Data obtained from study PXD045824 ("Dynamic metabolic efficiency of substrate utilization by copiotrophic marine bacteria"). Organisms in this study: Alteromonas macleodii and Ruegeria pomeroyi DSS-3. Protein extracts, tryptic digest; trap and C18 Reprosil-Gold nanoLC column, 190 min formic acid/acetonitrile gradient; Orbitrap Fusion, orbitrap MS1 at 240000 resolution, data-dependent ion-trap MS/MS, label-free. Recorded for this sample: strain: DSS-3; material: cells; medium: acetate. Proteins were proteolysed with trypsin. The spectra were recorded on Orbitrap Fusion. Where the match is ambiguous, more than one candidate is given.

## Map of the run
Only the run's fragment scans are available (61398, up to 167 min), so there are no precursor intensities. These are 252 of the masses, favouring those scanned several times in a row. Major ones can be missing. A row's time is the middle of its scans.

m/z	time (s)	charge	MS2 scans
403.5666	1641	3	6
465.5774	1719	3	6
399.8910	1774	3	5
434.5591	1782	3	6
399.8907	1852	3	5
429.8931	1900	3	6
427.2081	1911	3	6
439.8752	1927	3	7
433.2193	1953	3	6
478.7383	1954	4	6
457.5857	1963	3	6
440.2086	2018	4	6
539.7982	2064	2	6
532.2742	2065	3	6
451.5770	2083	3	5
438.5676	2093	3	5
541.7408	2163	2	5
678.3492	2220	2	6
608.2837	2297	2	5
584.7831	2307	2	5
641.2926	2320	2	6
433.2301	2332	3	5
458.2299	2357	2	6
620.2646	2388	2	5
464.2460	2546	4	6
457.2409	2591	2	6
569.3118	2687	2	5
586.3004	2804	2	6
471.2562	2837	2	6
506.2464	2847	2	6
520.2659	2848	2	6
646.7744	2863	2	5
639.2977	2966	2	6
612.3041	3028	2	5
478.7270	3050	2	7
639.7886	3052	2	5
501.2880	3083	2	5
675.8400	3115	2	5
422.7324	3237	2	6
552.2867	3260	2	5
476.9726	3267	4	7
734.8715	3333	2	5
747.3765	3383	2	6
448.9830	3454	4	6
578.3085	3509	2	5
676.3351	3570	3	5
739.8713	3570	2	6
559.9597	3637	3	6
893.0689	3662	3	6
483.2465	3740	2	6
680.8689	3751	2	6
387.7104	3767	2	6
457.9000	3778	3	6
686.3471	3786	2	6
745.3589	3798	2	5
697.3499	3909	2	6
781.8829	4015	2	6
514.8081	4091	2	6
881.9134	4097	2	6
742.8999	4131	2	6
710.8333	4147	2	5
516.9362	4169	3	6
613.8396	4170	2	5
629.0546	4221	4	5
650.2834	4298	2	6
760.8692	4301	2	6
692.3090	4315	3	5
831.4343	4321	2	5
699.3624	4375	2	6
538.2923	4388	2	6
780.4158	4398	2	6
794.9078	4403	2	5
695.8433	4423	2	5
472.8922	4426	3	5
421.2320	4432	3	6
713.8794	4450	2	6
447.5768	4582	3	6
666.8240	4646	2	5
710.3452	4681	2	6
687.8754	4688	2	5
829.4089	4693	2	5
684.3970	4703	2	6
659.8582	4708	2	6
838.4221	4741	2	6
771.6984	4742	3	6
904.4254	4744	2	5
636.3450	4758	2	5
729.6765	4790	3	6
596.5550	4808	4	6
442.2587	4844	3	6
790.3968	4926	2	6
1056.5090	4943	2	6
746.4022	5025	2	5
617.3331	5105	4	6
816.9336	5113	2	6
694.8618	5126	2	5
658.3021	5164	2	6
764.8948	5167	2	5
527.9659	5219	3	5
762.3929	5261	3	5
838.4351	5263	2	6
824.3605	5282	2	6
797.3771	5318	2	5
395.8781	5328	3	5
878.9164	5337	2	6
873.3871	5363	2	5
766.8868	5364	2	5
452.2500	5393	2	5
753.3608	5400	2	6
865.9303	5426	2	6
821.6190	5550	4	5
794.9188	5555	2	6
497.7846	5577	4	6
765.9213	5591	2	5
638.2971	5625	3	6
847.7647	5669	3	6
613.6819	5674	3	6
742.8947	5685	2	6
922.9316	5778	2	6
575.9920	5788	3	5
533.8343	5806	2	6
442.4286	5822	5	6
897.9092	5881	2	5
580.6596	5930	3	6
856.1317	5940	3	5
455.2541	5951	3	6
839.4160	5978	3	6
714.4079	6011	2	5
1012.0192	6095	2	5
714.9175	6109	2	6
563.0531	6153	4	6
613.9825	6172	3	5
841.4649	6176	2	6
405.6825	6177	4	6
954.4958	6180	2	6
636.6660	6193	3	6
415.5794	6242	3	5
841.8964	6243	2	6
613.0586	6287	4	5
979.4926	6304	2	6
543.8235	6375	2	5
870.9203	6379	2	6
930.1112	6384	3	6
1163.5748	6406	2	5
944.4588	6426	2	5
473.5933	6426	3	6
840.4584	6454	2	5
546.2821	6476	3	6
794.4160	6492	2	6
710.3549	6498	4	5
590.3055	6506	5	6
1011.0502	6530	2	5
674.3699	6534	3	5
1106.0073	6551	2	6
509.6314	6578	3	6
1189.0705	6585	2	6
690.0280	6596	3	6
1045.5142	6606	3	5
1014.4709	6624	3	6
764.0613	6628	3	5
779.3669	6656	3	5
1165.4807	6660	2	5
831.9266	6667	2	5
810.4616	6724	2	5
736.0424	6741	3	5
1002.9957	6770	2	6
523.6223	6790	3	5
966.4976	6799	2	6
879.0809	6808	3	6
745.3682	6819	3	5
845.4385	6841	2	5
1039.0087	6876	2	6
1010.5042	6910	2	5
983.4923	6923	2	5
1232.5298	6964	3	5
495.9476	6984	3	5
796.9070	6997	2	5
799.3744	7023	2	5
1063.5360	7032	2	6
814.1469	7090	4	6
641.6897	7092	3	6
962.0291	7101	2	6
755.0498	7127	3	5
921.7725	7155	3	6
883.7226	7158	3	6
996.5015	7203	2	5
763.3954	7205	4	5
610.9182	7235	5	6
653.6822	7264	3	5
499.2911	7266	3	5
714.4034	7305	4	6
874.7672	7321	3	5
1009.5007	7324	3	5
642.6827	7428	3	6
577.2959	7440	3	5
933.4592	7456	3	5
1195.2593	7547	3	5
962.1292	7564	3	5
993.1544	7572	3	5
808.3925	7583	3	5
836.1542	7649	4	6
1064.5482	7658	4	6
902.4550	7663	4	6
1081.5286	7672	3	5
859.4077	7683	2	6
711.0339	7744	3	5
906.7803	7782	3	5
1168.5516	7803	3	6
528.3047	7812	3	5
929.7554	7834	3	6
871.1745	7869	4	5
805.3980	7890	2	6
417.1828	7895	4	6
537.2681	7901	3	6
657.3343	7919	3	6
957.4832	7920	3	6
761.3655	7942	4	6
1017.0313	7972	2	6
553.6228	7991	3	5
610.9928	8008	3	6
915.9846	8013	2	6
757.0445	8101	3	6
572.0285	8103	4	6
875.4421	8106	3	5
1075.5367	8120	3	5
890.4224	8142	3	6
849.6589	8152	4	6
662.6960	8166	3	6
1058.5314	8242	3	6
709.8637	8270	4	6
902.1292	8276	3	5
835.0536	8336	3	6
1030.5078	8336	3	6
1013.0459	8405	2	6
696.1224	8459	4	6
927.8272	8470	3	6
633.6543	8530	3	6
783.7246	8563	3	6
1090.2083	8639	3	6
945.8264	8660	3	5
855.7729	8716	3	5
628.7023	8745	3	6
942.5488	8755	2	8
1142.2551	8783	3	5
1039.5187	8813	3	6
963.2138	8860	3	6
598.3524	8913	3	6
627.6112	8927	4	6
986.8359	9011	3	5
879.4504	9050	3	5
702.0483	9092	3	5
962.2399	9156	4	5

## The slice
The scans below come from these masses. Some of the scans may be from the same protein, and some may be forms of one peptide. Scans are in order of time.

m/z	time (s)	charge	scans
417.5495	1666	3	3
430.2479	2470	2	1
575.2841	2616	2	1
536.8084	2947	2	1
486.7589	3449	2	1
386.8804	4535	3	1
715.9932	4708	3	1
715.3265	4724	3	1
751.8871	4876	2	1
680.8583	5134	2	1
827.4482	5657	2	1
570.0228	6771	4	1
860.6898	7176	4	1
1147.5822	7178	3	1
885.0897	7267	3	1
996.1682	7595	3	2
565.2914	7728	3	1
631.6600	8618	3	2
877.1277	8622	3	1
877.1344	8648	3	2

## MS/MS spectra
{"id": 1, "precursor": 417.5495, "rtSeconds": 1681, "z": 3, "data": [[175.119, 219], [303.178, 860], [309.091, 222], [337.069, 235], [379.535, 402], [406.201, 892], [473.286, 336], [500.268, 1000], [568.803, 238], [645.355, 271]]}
Candidate sequences:
- NHRPEGSGLAGR: very likely, 90%
Fragment assignments: y10++ 500.27; y3 303.18; y11+++ 379.54; y5 473.29; y11++ 568.80; y1 175.12

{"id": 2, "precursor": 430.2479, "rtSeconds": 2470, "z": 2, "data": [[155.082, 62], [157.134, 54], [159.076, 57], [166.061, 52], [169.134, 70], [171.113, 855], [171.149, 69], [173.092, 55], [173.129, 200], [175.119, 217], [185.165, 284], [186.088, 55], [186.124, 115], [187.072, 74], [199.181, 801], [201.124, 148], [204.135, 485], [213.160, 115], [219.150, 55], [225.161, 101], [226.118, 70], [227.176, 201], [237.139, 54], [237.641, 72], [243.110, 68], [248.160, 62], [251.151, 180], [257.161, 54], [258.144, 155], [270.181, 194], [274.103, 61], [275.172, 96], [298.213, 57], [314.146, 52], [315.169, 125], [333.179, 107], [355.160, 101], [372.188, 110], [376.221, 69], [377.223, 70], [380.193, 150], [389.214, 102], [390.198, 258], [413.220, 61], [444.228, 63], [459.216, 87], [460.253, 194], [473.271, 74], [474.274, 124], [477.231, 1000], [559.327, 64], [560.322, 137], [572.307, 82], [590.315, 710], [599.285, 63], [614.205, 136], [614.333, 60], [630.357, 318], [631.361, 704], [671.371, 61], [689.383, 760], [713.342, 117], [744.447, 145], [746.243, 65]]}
Candidate sequences:
- AVVLSGEGK: near certain, 99%
Fragment assignments: y5 477.23; b2 171.11; y7 689.38; y6 590.32; y2 204.14; internal-VL-CO 185.17; y4 390.20; internal-LS-CO 173.13; b3 270.18; internal-LSG 258.14; internal-LS 201.12; y3-H2O 315.17; y2-H2O 186.12; internal-VL 213.16; y4-H2O 372.19; y3 333.18; y5-H2O 459.22; y6-H2O 572.31; internal-GE 187.07; internal-SGE 274.10; y7-H2O 671.37; internal-GE-CO 159.08

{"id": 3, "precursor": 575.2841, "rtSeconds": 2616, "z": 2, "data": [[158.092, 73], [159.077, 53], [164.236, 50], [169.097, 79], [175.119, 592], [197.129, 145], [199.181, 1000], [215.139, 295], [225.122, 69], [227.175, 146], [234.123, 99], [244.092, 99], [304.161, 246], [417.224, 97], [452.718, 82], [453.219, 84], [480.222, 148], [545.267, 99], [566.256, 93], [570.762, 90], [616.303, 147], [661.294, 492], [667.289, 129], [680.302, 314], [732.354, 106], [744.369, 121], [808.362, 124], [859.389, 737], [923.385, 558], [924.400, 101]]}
Candidate sequences:
- LIDQAEAM[Oxidation]SR: likely, 80%
- another sequence or form: long shot, 20%
Fragment assignments: a2 199.18; y8-CH4SO 859.39; y1 175.12; y8 923.39; y6 680.30; y4 480.22; y6-CH4SO 616.30; b2 227.18; y7 808.36; y5-CH4SO 545.27; internal-DQ 244.09; y1-NH3 158.09

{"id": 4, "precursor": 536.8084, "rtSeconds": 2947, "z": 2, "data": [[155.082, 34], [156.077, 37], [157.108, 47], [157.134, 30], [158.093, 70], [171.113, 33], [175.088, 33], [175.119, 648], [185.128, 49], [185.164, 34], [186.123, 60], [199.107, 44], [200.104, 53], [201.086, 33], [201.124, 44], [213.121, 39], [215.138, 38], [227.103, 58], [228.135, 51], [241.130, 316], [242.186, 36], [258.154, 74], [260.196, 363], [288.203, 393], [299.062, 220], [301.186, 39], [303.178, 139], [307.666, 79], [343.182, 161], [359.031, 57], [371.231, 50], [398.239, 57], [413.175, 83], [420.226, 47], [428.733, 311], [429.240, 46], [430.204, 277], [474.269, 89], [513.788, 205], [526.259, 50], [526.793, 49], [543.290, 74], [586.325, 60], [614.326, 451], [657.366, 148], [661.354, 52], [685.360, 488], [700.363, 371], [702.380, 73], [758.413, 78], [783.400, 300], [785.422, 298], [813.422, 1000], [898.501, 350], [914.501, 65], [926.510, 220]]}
Candidate sequences:
- RGTDLAAQIK: near certain, 99%
Fragment assignments: b8 813.42; b7 685.36; b6 614.33; y2 260.20; y9-H2O 898.50; a8 785.42; b4 430.20; b9 926.51; b7++ 343.18; a7 657.37; b4-NH3 413.18; b6++ 307.67; b5 543.29; internal-AQ 200.10; y3-NH3 371.23; b5-NH3 526.26; internal-LA 185.13; y2-H2O 242.19; internal-LA-CO 157.13

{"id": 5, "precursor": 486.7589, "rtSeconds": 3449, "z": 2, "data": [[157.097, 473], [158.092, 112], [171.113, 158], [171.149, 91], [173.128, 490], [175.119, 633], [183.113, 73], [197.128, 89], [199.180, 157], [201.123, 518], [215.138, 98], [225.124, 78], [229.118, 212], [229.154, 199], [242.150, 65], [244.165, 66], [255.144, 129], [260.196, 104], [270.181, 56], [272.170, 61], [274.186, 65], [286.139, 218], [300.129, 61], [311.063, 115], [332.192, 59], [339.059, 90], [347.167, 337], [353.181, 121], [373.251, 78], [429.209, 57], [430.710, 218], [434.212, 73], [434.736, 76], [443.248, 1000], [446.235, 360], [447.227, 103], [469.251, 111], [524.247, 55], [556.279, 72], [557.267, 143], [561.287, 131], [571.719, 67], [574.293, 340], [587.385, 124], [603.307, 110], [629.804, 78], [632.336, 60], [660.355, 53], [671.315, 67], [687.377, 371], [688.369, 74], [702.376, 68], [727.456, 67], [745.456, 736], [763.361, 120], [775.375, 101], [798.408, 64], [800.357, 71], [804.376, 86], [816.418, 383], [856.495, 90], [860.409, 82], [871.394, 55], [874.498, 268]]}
Candidate sequences:
- GVELQVGDR: near certain, 99%
Fragment assignments: y1 175.12; b2 157.10; y7 816.42; y6 687.38; y4 446.24; y5 574.29; y3 347.17; b3 286.14; y5-NH3 557.27; y1-NH3 158.09; y5-H2O 556.28; y4-NH3 429.21

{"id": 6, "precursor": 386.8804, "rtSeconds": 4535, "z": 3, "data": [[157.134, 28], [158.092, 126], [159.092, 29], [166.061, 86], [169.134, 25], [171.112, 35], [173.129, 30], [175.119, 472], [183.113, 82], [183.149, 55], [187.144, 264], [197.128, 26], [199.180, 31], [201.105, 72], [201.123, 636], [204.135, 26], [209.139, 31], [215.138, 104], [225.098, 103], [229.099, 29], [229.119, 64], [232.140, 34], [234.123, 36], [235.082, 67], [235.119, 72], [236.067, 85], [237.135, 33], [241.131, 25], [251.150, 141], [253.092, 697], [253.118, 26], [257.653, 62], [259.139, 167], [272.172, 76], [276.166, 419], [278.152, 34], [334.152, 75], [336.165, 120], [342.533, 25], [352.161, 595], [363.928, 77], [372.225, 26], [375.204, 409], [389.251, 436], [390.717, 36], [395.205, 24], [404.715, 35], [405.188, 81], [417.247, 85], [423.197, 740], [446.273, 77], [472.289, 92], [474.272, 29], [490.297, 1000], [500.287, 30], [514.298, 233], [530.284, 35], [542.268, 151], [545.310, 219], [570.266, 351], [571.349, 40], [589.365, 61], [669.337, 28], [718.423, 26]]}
Candidate sequences:
- DHVAFVTLTR: near certain, 99%
Fragment assignments: y4 490.30; b4 423.20; b2 253.09; internal-VT 201.12; b3 352.16; y1 175.12; y3 389.25; y2 276.17; b5 570.27; internal-TL-CO 187.14; y2-NH3 259.14; a5 542.27; y1-NH3 158.09; internal-TL 215.14; a2 225.10; y4-H2O 472.29; internal-VAFV 417.25; internal-VT-H2O 183.11; b4-H2O 405.19; b3-H2O 334.15; b2-H2O 235.08; y5 589.37; y5-H2O 571.35; internal-VA 171.11; internal-HV 237.14; internal-HV-CO 209.14; internal-VT-CO 173.13; b6 669.34; internal-TL-H2O 197.13; y6-H2O 718.42; y3-NH3 372.23; a4 395.21

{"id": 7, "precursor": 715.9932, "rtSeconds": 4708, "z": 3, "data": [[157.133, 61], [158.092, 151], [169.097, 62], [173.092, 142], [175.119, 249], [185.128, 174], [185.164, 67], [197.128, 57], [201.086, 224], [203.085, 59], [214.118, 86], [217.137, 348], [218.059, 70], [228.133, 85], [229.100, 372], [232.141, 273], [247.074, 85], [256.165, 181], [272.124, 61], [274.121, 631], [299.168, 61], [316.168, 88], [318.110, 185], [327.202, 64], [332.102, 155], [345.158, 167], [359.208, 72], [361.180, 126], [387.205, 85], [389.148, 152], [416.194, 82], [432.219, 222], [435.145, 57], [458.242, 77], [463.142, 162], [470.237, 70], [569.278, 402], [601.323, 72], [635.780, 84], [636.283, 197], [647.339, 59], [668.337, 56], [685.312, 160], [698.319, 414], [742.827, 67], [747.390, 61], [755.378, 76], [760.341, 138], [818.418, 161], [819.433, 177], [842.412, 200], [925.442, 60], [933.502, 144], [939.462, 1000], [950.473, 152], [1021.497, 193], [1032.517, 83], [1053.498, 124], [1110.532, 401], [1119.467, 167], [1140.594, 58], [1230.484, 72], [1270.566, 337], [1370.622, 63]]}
Candidate sequences:
- AAMIAAMDVC[Carbamidomethyl]GNPSSVHAEGR with an M+2 precursor: near certain, 99%
Fragment assignments: y9 939.46; b3 274.12; y5 569.28; y11 1110.53; y12 1270.57; y2 232.14; y1 175.12; internal-AE 201.09; y4 432.22; y8 842.41; y12++ isotope 636.28; internal-AMD 318.11; internal-IAA 256.17; internal-IA 185.13; y13++ 685.31; internal-C[Carbamidomethyl]GN 332.10; internal-AAMD 389.15; y1-NH3 158.09; internal-AE-CO 173.09; y3 361.18; y10 1053.50; internal-AMI 316.17; internal-MD 247.07; b4 387.21; y12++ 635.78; b5 458.24; y7 755.38; a4 359.21; y9++ 470.24; internal-C[Carbamidomethyl]G 218.06; y14++ 742.83; internal-IA-CO 157.13; internal-PSS 272.12; internal-AM 203.09; y6 668.34

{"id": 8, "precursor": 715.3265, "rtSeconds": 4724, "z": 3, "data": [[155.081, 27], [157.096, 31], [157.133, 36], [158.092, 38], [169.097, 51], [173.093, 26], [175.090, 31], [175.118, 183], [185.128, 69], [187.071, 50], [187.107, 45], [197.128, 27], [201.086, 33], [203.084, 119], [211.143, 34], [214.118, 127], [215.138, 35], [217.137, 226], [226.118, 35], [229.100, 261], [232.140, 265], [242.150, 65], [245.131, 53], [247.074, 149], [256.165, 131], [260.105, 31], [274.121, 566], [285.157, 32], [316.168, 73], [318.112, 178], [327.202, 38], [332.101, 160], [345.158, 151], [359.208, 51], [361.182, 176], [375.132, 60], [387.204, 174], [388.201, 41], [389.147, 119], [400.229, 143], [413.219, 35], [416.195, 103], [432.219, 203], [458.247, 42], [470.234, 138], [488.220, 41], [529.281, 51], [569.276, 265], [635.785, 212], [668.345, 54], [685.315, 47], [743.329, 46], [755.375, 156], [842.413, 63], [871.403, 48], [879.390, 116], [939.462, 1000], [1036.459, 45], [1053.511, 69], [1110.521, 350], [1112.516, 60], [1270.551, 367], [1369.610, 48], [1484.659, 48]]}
Candidate sequences:
- AAMIAAMDVC[Carbamidomethyl]GNPSSVHAEGR: near certain, 99%
Fragment assignments: y9 939.46; b3 274.12; y12 1270.55; y11 1110.52; y2 232.14; y5 569.28; internal-MI-CO 217.14; y12++ 635.79; y4 432.22; y1 175.12; internal-AMD 318.11; y3 361.18; b4 387.20; internal-C[Carbamidomethyl]GN 332.10; y7 755.38; internal-MD 247.07; y9++ 470.23; internal-IAA 256.17; internal-AAMD 389.15; internal-AM 203.08; y17++ 879.39; internal-AMI 316.17; internal-IA 185.13; y10 1053.51; y8 842.41; internal-DVC[Carbamidomethyl] 375.13; y6 668.35; internal-MI 245.13; b6 529.28; internal-SV-H2O 169.10; a4 359.21; internal-EG 187.07; y14 1484.66; y13 1369.61; y13++ 685.32; internal-SV 187.11; b5 458.25; y1-NH3 158.09; internal-IA-CO 157.13; internal-AE 201.09; internal-VC[Carbamidomethyl] 260.11; internal-AM-CO 175.09; internal-AE-CO 173.09

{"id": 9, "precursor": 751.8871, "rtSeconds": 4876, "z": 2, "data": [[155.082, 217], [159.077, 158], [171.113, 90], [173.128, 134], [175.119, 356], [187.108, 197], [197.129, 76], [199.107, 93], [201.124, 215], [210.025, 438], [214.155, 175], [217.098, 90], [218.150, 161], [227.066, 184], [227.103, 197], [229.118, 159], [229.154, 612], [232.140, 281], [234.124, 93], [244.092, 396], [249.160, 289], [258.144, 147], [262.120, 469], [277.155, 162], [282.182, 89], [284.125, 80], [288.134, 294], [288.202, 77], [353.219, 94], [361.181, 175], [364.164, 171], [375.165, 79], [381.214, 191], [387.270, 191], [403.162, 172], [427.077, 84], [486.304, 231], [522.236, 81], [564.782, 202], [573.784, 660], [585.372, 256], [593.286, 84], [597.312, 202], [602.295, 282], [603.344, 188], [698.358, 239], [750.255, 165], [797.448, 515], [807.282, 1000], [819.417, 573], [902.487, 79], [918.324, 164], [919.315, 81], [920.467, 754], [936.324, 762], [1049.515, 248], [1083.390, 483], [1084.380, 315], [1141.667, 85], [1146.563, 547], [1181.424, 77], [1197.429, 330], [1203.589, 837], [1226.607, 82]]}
Candidate sequences:
- VSLGPETSETDVLR: near certain, 99%
Fragment assignments: y11 1203.59; y8 920.47; y10++ 573.78; y7 819.42; y10 1146.56; y1 175.12; y11++ 602.30; y9 1049.52; y10-H2O++ 564.78; b2 187.11; y3 387.27; y5 603.34; internal-SLG 258.14; b3-H2O 282.18; y11-H2O++ 593.29; internal-GPE 284.13; y2 288.20

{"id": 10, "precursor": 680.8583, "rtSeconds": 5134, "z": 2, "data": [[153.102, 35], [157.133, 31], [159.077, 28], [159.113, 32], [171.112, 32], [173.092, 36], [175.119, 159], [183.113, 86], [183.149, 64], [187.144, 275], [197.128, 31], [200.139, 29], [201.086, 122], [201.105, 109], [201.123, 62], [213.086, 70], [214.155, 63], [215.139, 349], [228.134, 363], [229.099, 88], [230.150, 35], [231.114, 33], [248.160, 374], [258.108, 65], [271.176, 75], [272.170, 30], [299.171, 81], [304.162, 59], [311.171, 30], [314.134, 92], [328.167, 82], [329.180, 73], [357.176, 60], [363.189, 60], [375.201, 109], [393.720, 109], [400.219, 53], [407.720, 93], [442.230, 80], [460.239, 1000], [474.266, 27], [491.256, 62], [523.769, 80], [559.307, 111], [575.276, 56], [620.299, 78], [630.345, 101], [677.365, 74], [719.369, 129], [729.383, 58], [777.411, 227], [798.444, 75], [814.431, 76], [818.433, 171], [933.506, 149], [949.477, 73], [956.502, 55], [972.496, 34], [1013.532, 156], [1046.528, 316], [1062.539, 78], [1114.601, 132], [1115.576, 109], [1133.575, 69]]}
Candidate sequences:
- AGVAEGVFAVPDTK: near certain, 99%
Fragment assignments: y4 460.24; y2 248.16; b3 228.13; y7 777.41; y9 933.51; internal-AE 201.09; y5 559.31; internal-GVFA 375.20; y11-H2O 1115.58; y6 630.35; internal-PDT 314.13; b4 299.17; y4-H2O 442.23; y10 1062.54; a4 271.18; internal-PD 213.09; y11 1133.58; internal-AEG 258.11; internal-GVAE 357.18; y3 363.19; internal-GVF 304.16; internal-AE-CO 173.09; y2-H2O 230.15; internal-VA 171.11; internal-VP 197.13; a3 200.14

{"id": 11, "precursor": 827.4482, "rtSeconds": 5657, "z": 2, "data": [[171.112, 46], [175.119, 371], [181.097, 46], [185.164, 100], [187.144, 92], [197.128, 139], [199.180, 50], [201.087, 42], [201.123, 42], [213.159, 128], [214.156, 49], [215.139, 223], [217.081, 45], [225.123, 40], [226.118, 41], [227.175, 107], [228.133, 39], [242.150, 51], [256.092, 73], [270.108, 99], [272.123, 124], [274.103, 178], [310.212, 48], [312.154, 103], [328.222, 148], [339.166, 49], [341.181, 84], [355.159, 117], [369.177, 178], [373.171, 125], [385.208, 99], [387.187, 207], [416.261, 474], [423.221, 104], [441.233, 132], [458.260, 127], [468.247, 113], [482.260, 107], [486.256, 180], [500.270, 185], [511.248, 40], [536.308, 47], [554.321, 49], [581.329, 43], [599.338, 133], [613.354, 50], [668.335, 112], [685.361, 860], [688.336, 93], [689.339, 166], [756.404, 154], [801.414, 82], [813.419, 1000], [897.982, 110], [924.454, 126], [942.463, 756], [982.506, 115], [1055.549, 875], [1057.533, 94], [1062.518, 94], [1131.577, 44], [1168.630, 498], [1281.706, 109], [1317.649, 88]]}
Candidate sequences:
- VGDTLLLEGAPGDIQR: very likely, 90%
Fragment assignments: y8 813.42; y10 1055.55; y6 685.36; y9 942.46; y11 1168.63; y3 416.26; y1 175.12; internal-TL 215.14; internal-GDTL 387.19; b5 486.26; internal-GDT 274.10; y7 756.40; internal-TLL 328.22; internal-TL-H2O 197.13; b6 599.34; a5 458.26; y9-H2O 924.45; b4 373.17; b3 272.12; b4-H2O 355.16; b5-H2O 468.25; y6-NH3 668.34; y12 1281.71; internal-LL 227.18; internal-PGD 270.11; internal-TL-CO 187.14; internal-GDT-H2O 256.09; internal-IQ 242.15; internal-LL-CO 199.18; internal-IQ-CO 214.16; internal-TLL-H2O 310.21; internal-DT 217.08; b6-H2O 581.33; internal-GAP 226.12; internal-PGDIQ 511.25

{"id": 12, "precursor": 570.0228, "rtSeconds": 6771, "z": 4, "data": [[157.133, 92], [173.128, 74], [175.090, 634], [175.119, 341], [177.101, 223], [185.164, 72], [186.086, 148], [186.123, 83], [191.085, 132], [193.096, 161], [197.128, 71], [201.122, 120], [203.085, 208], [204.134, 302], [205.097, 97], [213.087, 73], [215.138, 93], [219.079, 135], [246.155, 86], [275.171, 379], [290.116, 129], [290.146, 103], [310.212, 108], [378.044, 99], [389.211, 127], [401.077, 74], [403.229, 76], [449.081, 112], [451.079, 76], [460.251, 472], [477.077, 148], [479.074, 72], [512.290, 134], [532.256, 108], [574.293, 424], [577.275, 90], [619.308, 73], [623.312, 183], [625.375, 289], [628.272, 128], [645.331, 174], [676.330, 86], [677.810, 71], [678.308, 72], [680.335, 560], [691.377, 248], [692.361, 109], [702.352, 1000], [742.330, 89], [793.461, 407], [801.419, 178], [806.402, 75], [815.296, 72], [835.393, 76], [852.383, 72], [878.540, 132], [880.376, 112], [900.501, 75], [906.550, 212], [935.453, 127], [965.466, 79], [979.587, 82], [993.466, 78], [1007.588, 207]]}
Candidate sequences: none found
Seems to contain ions of: LPVLMAPALVGAGQVDR, 3+, precursor 569.66. Ions: y1 175.12; y2 290.15; b3 310.21; y3 389.21; y5 574.29; b6 625.38; y6 645.33; y7 702.35; b8 793.46; y8 801.42; b9 906.55

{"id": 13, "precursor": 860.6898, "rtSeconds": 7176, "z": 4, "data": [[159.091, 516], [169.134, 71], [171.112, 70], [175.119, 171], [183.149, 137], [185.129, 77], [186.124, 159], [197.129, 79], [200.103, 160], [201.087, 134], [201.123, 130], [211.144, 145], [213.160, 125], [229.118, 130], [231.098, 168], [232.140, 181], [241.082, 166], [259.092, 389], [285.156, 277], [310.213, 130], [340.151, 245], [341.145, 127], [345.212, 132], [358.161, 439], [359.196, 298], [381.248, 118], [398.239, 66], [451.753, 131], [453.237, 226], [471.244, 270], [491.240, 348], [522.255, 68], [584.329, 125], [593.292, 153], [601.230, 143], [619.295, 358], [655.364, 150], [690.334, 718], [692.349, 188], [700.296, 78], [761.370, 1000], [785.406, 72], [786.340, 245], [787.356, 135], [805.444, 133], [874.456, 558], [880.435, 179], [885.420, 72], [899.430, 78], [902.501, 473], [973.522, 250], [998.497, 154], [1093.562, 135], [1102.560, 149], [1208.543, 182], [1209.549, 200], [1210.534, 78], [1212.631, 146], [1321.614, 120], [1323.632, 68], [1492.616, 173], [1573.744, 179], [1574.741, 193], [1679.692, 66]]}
Candidate sequences:
- EEVLLAESQEQAQLIGKPDQMEVIAAQMQGR: very likely, 90%
Fragment assignments: y7 761.37; y6 690.33; y8 874.46; b3 358.16; b2 259.09; y5 619.30; y4 491.24; b4 471.24; y9 973.52; b3-H2O 340.15; b4-H2O 453.24; y14 isotope 1574.74; y2 232.14; y14 1573.74; y1 175.12; a2 231.10; b2-H2O 241.08; internal-QA 200.10; internal-GK 186.12; b6 655.36; y10 1102.56; internal-PDQME 601.23; internal-AE 201.09; internal-EV-CO 201.12; internal-EV 229.12; internal-PDQ 341.15; internal-VL 213.16; b5 584.33; internal-PDQMEV 700.30; internal-LA 185.13; internal-IG 171.11

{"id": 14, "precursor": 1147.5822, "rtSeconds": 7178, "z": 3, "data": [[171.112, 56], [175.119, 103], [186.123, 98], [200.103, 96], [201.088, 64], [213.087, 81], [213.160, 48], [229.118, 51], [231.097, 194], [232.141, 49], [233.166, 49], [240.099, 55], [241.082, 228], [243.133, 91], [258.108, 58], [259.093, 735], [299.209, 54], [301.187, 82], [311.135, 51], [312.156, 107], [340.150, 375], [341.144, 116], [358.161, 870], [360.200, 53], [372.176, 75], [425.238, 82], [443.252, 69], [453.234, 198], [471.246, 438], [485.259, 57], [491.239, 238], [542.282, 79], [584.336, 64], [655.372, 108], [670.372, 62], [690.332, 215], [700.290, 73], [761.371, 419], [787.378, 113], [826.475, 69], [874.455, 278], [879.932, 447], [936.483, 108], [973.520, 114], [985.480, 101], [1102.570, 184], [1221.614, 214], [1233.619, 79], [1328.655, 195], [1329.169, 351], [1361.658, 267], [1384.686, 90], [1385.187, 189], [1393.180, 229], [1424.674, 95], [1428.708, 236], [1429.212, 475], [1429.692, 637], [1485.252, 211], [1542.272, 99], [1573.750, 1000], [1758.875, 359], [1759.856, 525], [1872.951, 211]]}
Candidate sequences:
- EEVLLAESQEQAQLIGKPDQMEVIAAQMQGR with an M+1 precursor: near certain, 99%
Fragment assignments: y14 1573.75; b3 358.16; b2 259.09; y26++ isotope 1429.21; y16++ 879.93; b4 471.25; y7 761.37; b3-H2O 340.15; y16 1758.88; y8 874.46; y12 1361.66; y4 491.24; y26++ 1428.71; y25++ 1393.18; b2-H2O 241.08; y6 690.33; y27++ 1485.25; b4-H2O 453.23; y24++ 1328.66; a2 231.10; y25-NH3++ isotope 1385.19; y10 1102.57; internal-PDQ 341.14; y9 973.52; y14++ 787.38; b6 655.37; y17++ 936.48; y1 175.12; internal-GK 186.12; internal-QA 200.10; y25-NH3++ 1384.69; internal-PD 213.09; y11 1233.62; a4 443.25; internal-AE 201.09; b5 584.34; internal-QE 258.11; internal-IG 171.11; internal-QE-H2O 240.10; internal-IGK 299.21; y3 360.20; internal-EV 229.12; y2 232.14; internal-VL 213.16

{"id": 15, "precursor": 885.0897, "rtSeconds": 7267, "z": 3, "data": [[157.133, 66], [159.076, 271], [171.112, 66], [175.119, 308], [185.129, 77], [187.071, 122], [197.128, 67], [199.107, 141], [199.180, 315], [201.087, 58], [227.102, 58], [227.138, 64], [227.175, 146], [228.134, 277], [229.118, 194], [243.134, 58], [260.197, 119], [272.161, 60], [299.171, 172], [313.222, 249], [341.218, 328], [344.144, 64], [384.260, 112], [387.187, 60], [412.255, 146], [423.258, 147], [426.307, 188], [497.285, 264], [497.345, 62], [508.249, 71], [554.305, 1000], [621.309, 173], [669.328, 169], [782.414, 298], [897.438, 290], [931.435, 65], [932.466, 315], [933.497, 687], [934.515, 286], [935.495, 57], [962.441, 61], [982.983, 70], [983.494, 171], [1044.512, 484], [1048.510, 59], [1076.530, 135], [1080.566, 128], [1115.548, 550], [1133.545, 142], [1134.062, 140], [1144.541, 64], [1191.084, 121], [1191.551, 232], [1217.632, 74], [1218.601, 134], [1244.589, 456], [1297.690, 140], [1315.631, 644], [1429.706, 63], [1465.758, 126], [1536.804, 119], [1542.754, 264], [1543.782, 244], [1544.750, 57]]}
Candidate sequences: no confident match
Seems to contain ions of: SAIDDGETPTEATFHFPGGLADYLK, 3+, precursor 884.75. Ions: b2 159.08; y2 260.20; b3 272.16; b4 387.19; y3 423.26; y10 1080.57; y11 1217.63

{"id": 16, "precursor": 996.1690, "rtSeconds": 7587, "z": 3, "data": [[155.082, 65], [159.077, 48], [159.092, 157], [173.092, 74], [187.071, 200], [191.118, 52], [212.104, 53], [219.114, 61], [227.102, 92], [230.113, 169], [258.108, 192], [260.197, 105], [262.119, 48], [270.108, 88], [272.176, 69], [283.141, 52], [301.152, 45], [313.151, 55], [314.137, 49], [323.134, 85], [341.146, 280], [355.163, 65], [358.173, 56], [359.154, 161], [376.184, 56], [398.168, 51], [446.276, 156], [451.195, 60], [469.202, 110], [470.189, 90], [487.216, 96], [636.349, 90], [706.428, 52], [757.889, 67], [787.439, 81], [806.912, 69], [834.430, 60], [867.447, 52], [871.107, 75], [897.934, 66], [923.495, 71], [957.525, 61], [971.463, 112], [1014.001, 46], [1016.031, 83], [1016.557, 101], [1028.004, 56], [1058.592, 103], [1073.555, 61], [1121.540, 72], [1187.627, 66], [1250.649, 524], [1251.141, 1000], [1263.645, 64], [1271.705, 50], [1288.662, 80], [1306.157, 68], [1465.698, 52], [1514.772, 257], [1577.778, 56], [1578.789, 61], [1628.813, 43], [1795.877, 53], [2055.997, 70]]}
Candidate sequences: unidentified

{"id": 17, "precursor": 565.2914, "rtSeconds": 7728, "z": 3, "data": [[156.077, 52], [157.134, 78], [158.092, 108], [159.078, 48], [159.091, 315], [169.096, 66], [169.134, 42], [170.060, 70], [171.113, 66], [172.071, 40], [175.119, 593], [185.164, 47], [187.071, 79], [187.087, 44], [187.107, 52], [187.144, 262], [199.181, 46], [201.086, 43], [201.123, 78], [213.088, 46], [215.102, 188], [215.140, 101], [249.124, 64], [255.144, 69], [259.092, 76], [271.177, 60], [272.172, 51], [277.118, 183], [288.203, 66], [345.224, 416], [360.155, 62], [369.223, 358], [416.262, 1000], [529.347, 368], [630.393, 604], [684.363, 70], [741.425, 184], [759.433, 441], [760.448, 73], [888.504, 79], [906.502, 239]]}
Candidate sequences:
- VDMNGTGLFETIAGLR: near certain, 99%
Fragment assignments: y4 416.26; y6 630.39; y1 175.12; y7 759.43; y3 345.22; y5 529.35; internal-TI-CO 187.14; y8 906.50; b2 215.10; y7-H2O 741.43; internal-FE 277.12; y1-NH3 158.09; internal-TI 215.14; internal-GL 171.11; y2 288.20; internal-FE-CO 249.12; y2-NH3 271.18; a2 187.11; internal-GT 159.08; internal-NG 172.07

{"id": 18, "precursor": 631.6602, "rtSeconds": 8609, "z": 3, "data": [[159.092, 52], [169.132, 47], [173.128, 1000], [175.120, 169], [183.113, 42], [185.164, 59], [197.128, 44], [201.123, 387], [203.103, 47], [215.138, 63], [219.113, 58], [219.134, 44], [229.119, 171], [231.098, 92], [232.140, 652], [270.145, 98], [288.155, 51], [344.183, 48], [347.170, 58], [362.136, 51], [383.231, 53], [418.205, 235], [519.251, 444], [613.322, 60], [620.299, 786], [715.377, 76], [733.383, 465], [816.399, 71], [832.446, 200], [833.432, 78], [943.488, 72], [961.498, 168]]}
Candidate sequences:
- SLSLTEMAVEVLTTADGR: near certain, 99%
Fragment assignments: a2 173.13; y6 620.30; y2 232.14; y7 733.38; y5 519.25; b2 201.12; y4 418.21; y8 832.45; internal-VE 229.12; y1 175.12; y9 961.50; b3-H2O 270.15; internal-TE 231.10; y7-H2O 715.38; y9-H2O 943.49; internal-LT 215.14; b6-H2O 613.32; y3 347.17; b4-H2O 383.23; internal-TEM 362.14; b3 288.16; internal-LTE 344.18; internal-TT 203.10; internal-LT-H2O 197.13; b2-H2O 183.11

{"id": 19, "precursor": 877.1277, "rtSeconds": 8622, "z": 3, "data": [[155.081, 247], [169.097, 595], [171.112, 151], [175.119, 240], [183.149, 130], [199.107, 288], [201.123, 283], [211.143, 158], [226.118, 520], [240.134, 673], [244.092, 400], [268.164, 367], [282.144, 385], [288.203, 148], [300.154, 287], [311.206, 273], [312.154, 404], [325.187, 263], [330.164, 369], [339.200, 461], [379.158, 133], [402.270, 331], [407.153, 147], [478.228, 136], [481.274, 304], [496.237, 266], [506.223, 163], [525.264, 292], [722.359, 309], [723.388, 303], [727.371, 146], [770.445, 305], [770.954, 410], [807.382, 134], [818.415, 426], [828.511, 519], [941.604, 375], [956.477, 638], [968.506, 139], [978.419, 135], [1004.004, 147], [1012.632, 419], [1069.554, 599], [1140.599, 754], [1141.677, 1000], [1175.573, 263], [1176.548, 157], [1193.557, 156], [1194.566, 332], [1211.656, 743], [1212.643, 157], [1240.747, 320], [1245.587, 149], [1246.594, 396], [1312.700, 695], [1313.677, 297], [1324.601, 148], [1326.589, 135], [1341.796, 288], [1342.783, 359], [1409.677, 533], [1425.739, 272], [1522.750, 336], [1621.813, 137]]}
Candidate sequences:
- ATLPAAVAALEVIYAEEVGHVAYGSK: very likely, 90%
Fragment assignments: y13 1409.68; y8 818.42; y12 1246.59; b3-H2O 268.16; y14 1522.75; y5 525.26; y11 1175.57; b2-H2O 155.08; y15 1621.81
Further peaks fit a co-eluting peptide: GDAYVGEGDIPQVMGDALDLFDEAK, 3+, precursor 875.74. Ions: b3 244.09; b4 407.15; b5 506.22; y12 1324.60

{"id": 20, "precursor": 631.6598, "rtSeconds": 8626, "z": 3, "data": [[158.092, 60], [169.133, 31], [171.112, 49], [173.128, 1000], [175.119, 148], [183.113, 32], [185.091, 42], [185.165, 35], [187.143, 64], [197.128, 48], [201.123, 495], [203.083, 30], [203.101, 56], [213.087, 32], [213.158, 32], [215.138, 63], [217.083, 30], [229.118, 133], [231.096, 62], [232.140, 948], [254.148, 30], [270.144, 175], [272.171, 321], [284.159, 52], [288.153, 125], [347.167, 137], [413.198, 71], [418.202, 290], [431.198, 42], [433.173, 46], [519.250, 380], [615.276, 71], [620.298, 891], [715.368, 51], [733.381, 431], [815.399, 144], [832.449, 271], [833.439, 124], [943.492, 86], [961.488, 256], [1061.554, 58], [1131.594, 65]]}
Same precursor as scan 18 and at about the same time. The peaks in common include that scan's y2, y3, y4, y5, y6, y7, y8 and y9.
Candidate sequences:
- SLSLTEMAVEVLTTADGR: near certain, 99%
Fragment assignments: a2 173.13; y2 232.14; y6 620.30; b2 201.12; y7 733.38; y5 519.25; y4 418.20; y8 832.45; y9 961.49; b3-H2O 270.14; y1 175.12; b8-H2O 815.40; y3 347.17; internal-VE 229.12; b3 288.15; y11 1131.59; internal-LT-CO 187.14; internal-LT 215.14; internal-TE 231.10; y1-NH3 158.09; internal-TT 203.10; y7-H2O 715.37; internal-AV 171.11; internal-LT-H2O 197.13; internal-TEMA 433.17; internal-TT-H2O 185.09; internal-VL-CO 185.17; b2-H2O 183.11; internal-VL 213.16; internal-TE-H2O 213.09; internal-MA 203.08

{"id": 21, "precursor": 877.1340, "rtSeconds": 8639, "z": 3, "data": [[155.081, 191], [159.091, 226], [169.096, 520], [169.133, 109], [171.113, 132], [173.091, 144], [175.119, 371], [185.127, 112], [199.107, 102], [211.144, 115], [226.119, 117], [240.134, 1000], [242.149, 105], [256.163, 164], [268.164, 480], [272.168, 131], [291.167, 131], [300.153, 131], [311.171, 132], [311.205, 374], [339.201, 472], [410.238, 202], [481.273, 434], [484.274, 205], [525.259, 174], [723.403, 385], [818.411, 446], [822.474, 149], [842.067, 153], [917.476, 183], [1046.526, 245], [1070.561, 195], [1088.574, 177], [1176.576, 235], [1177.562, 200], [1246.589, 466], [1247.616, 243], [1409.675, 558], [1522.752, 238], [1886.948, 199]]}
The same precursor as scan 19 and at about the same time. Recurring here: that scan's y5, y8, y12, y13 and y14.
Candidate sequences:
- ATLPAAVAALEVIYAEEVGHVAYGSK: very likely, 90%
Fragment assignments: internal-PAA 240.13; y13 1409.68; b3-H2O 268.16; internal-PAAV 339.20; y12 1246.59; y8 818.41; internal-PAAVAA 481.27; y10 1046.53; y14 1522.75; internal-PAAVA 410.24; b2-H2O 155.08; y9 917.48; b22++ 1088.57; y5 525.26; internal-AAL 256.16; b2 173.09; y3 291.17; internal-AAV 242.15

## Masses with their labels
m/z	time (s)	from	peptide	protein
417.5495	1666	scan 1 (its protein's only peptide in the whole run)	NHRPEGSGLAGR	Transcriptional regulator, LysR family (Q5LTW3) (rests on one peptide)
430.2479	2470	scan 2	AVVLSGEGK	Enoyl-CoA hydratase/isomerase family protein (Q5LP27)
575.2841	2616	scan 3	LIDQAEAM[Oxidation]SR (uncertain)	Enoyl-CoA hydratase/isomerase family protein (Q5LP27), if the peptide is right
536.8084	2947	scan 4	RGTDLAAQIK	Cysteine desulfurase (V5UYX4)
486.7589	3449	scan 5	GVELQVGDR	TrkA domain protein (Q5LP96)
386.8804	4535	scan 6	DHVAFVTLTR	Enoyl-CoA hydratase/isomerase family protein (Q5LP27)
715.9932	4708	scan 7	AAMIAAMDVC[Carbamidomethyl]GNPSSVHAEGR with an M+2 precursor	Cysteine desulfurase (V5UYX4)
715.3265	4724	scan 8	AAMIAAMDVC[Carbamidomethyl]GNPSSVHAEGR	Cysteine desulfurase (V5UYX4)
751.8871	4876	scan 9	VSLGPETSETDVLR	Cysteine desulfurase (V5UYX4)
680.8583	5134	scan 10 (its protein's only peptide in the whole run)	AGVAEGVFAVPDTK	Transcriptional regulator, TetR family (Q5LSN1) (rests on one peptide)
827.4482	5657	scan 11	VGDTLLLEGAPGDIQR	TrkA domain protein (Q5LP96)
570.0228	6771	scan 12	no label	-
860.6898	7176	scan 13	EEVLLAESQEQAQLIGKPDQMEVIAAQMQGR	Enoyl-CoA hydratase/isomerase family protein (Q5LP27)
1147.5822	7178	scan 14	EEVLLAESQEQAQLIGKPDQMEVIAAQMQGR with an M+1 precursor	Enoyl-CoA hydratase/isomerase family protein (Q5LP27)
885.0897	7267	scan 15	no label	-
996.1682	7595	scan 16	no label	-
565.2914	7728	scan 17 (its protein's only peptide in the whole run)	VDMNGTGLFETIAGLR	Major tail protein, TP901-1 family (Q5LR73) (rests on one peptide)
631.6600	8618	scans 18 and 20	SLSLTEMAVEVLTTADGR	Ferritin-like domain-containing protein (Q5LRA0)
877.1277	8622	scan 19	ATLPAAVAALEVIYAEEVGHVAYGSK	Ferritin-like domain-containing protein (Q5LRA0)
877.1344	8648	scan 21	ATLPAAVAALEVIYAEEVGHVAYGSK	Ferritin-like domain-containing protein (Q5LRA0)

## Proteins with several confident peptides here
- Scans 2, 6, 13 and 14: 3 peptides of Enoyl-CoA hydratase/isomerase family protein (SPO3025, Q5LP27). These scans cover residues 10-19, 48-56 and 225-255 of its 260 residues. Scan 3 may belong here too.
- Scans 4, 7, 8 and 9: 3 peptides of Cysteine desulfurase (SPO2024, V5UYX4). These scans cover residues 19-39, 179-188 and 316-329 of its 346 residues.
- Scans 5 and 11: 2 peptides of TrkA domain protein (SPO2952, Q5LP96). These scans cover residues 272-280 and 362-377 of its 592 residues.
- Scans 18, 19, 20 and 21: 2 peptides of Ferritin-like domain-containing protein (SPO2229, Q5LRA0). These scans cover residues 2-19 and 191-216 of its 278 residues.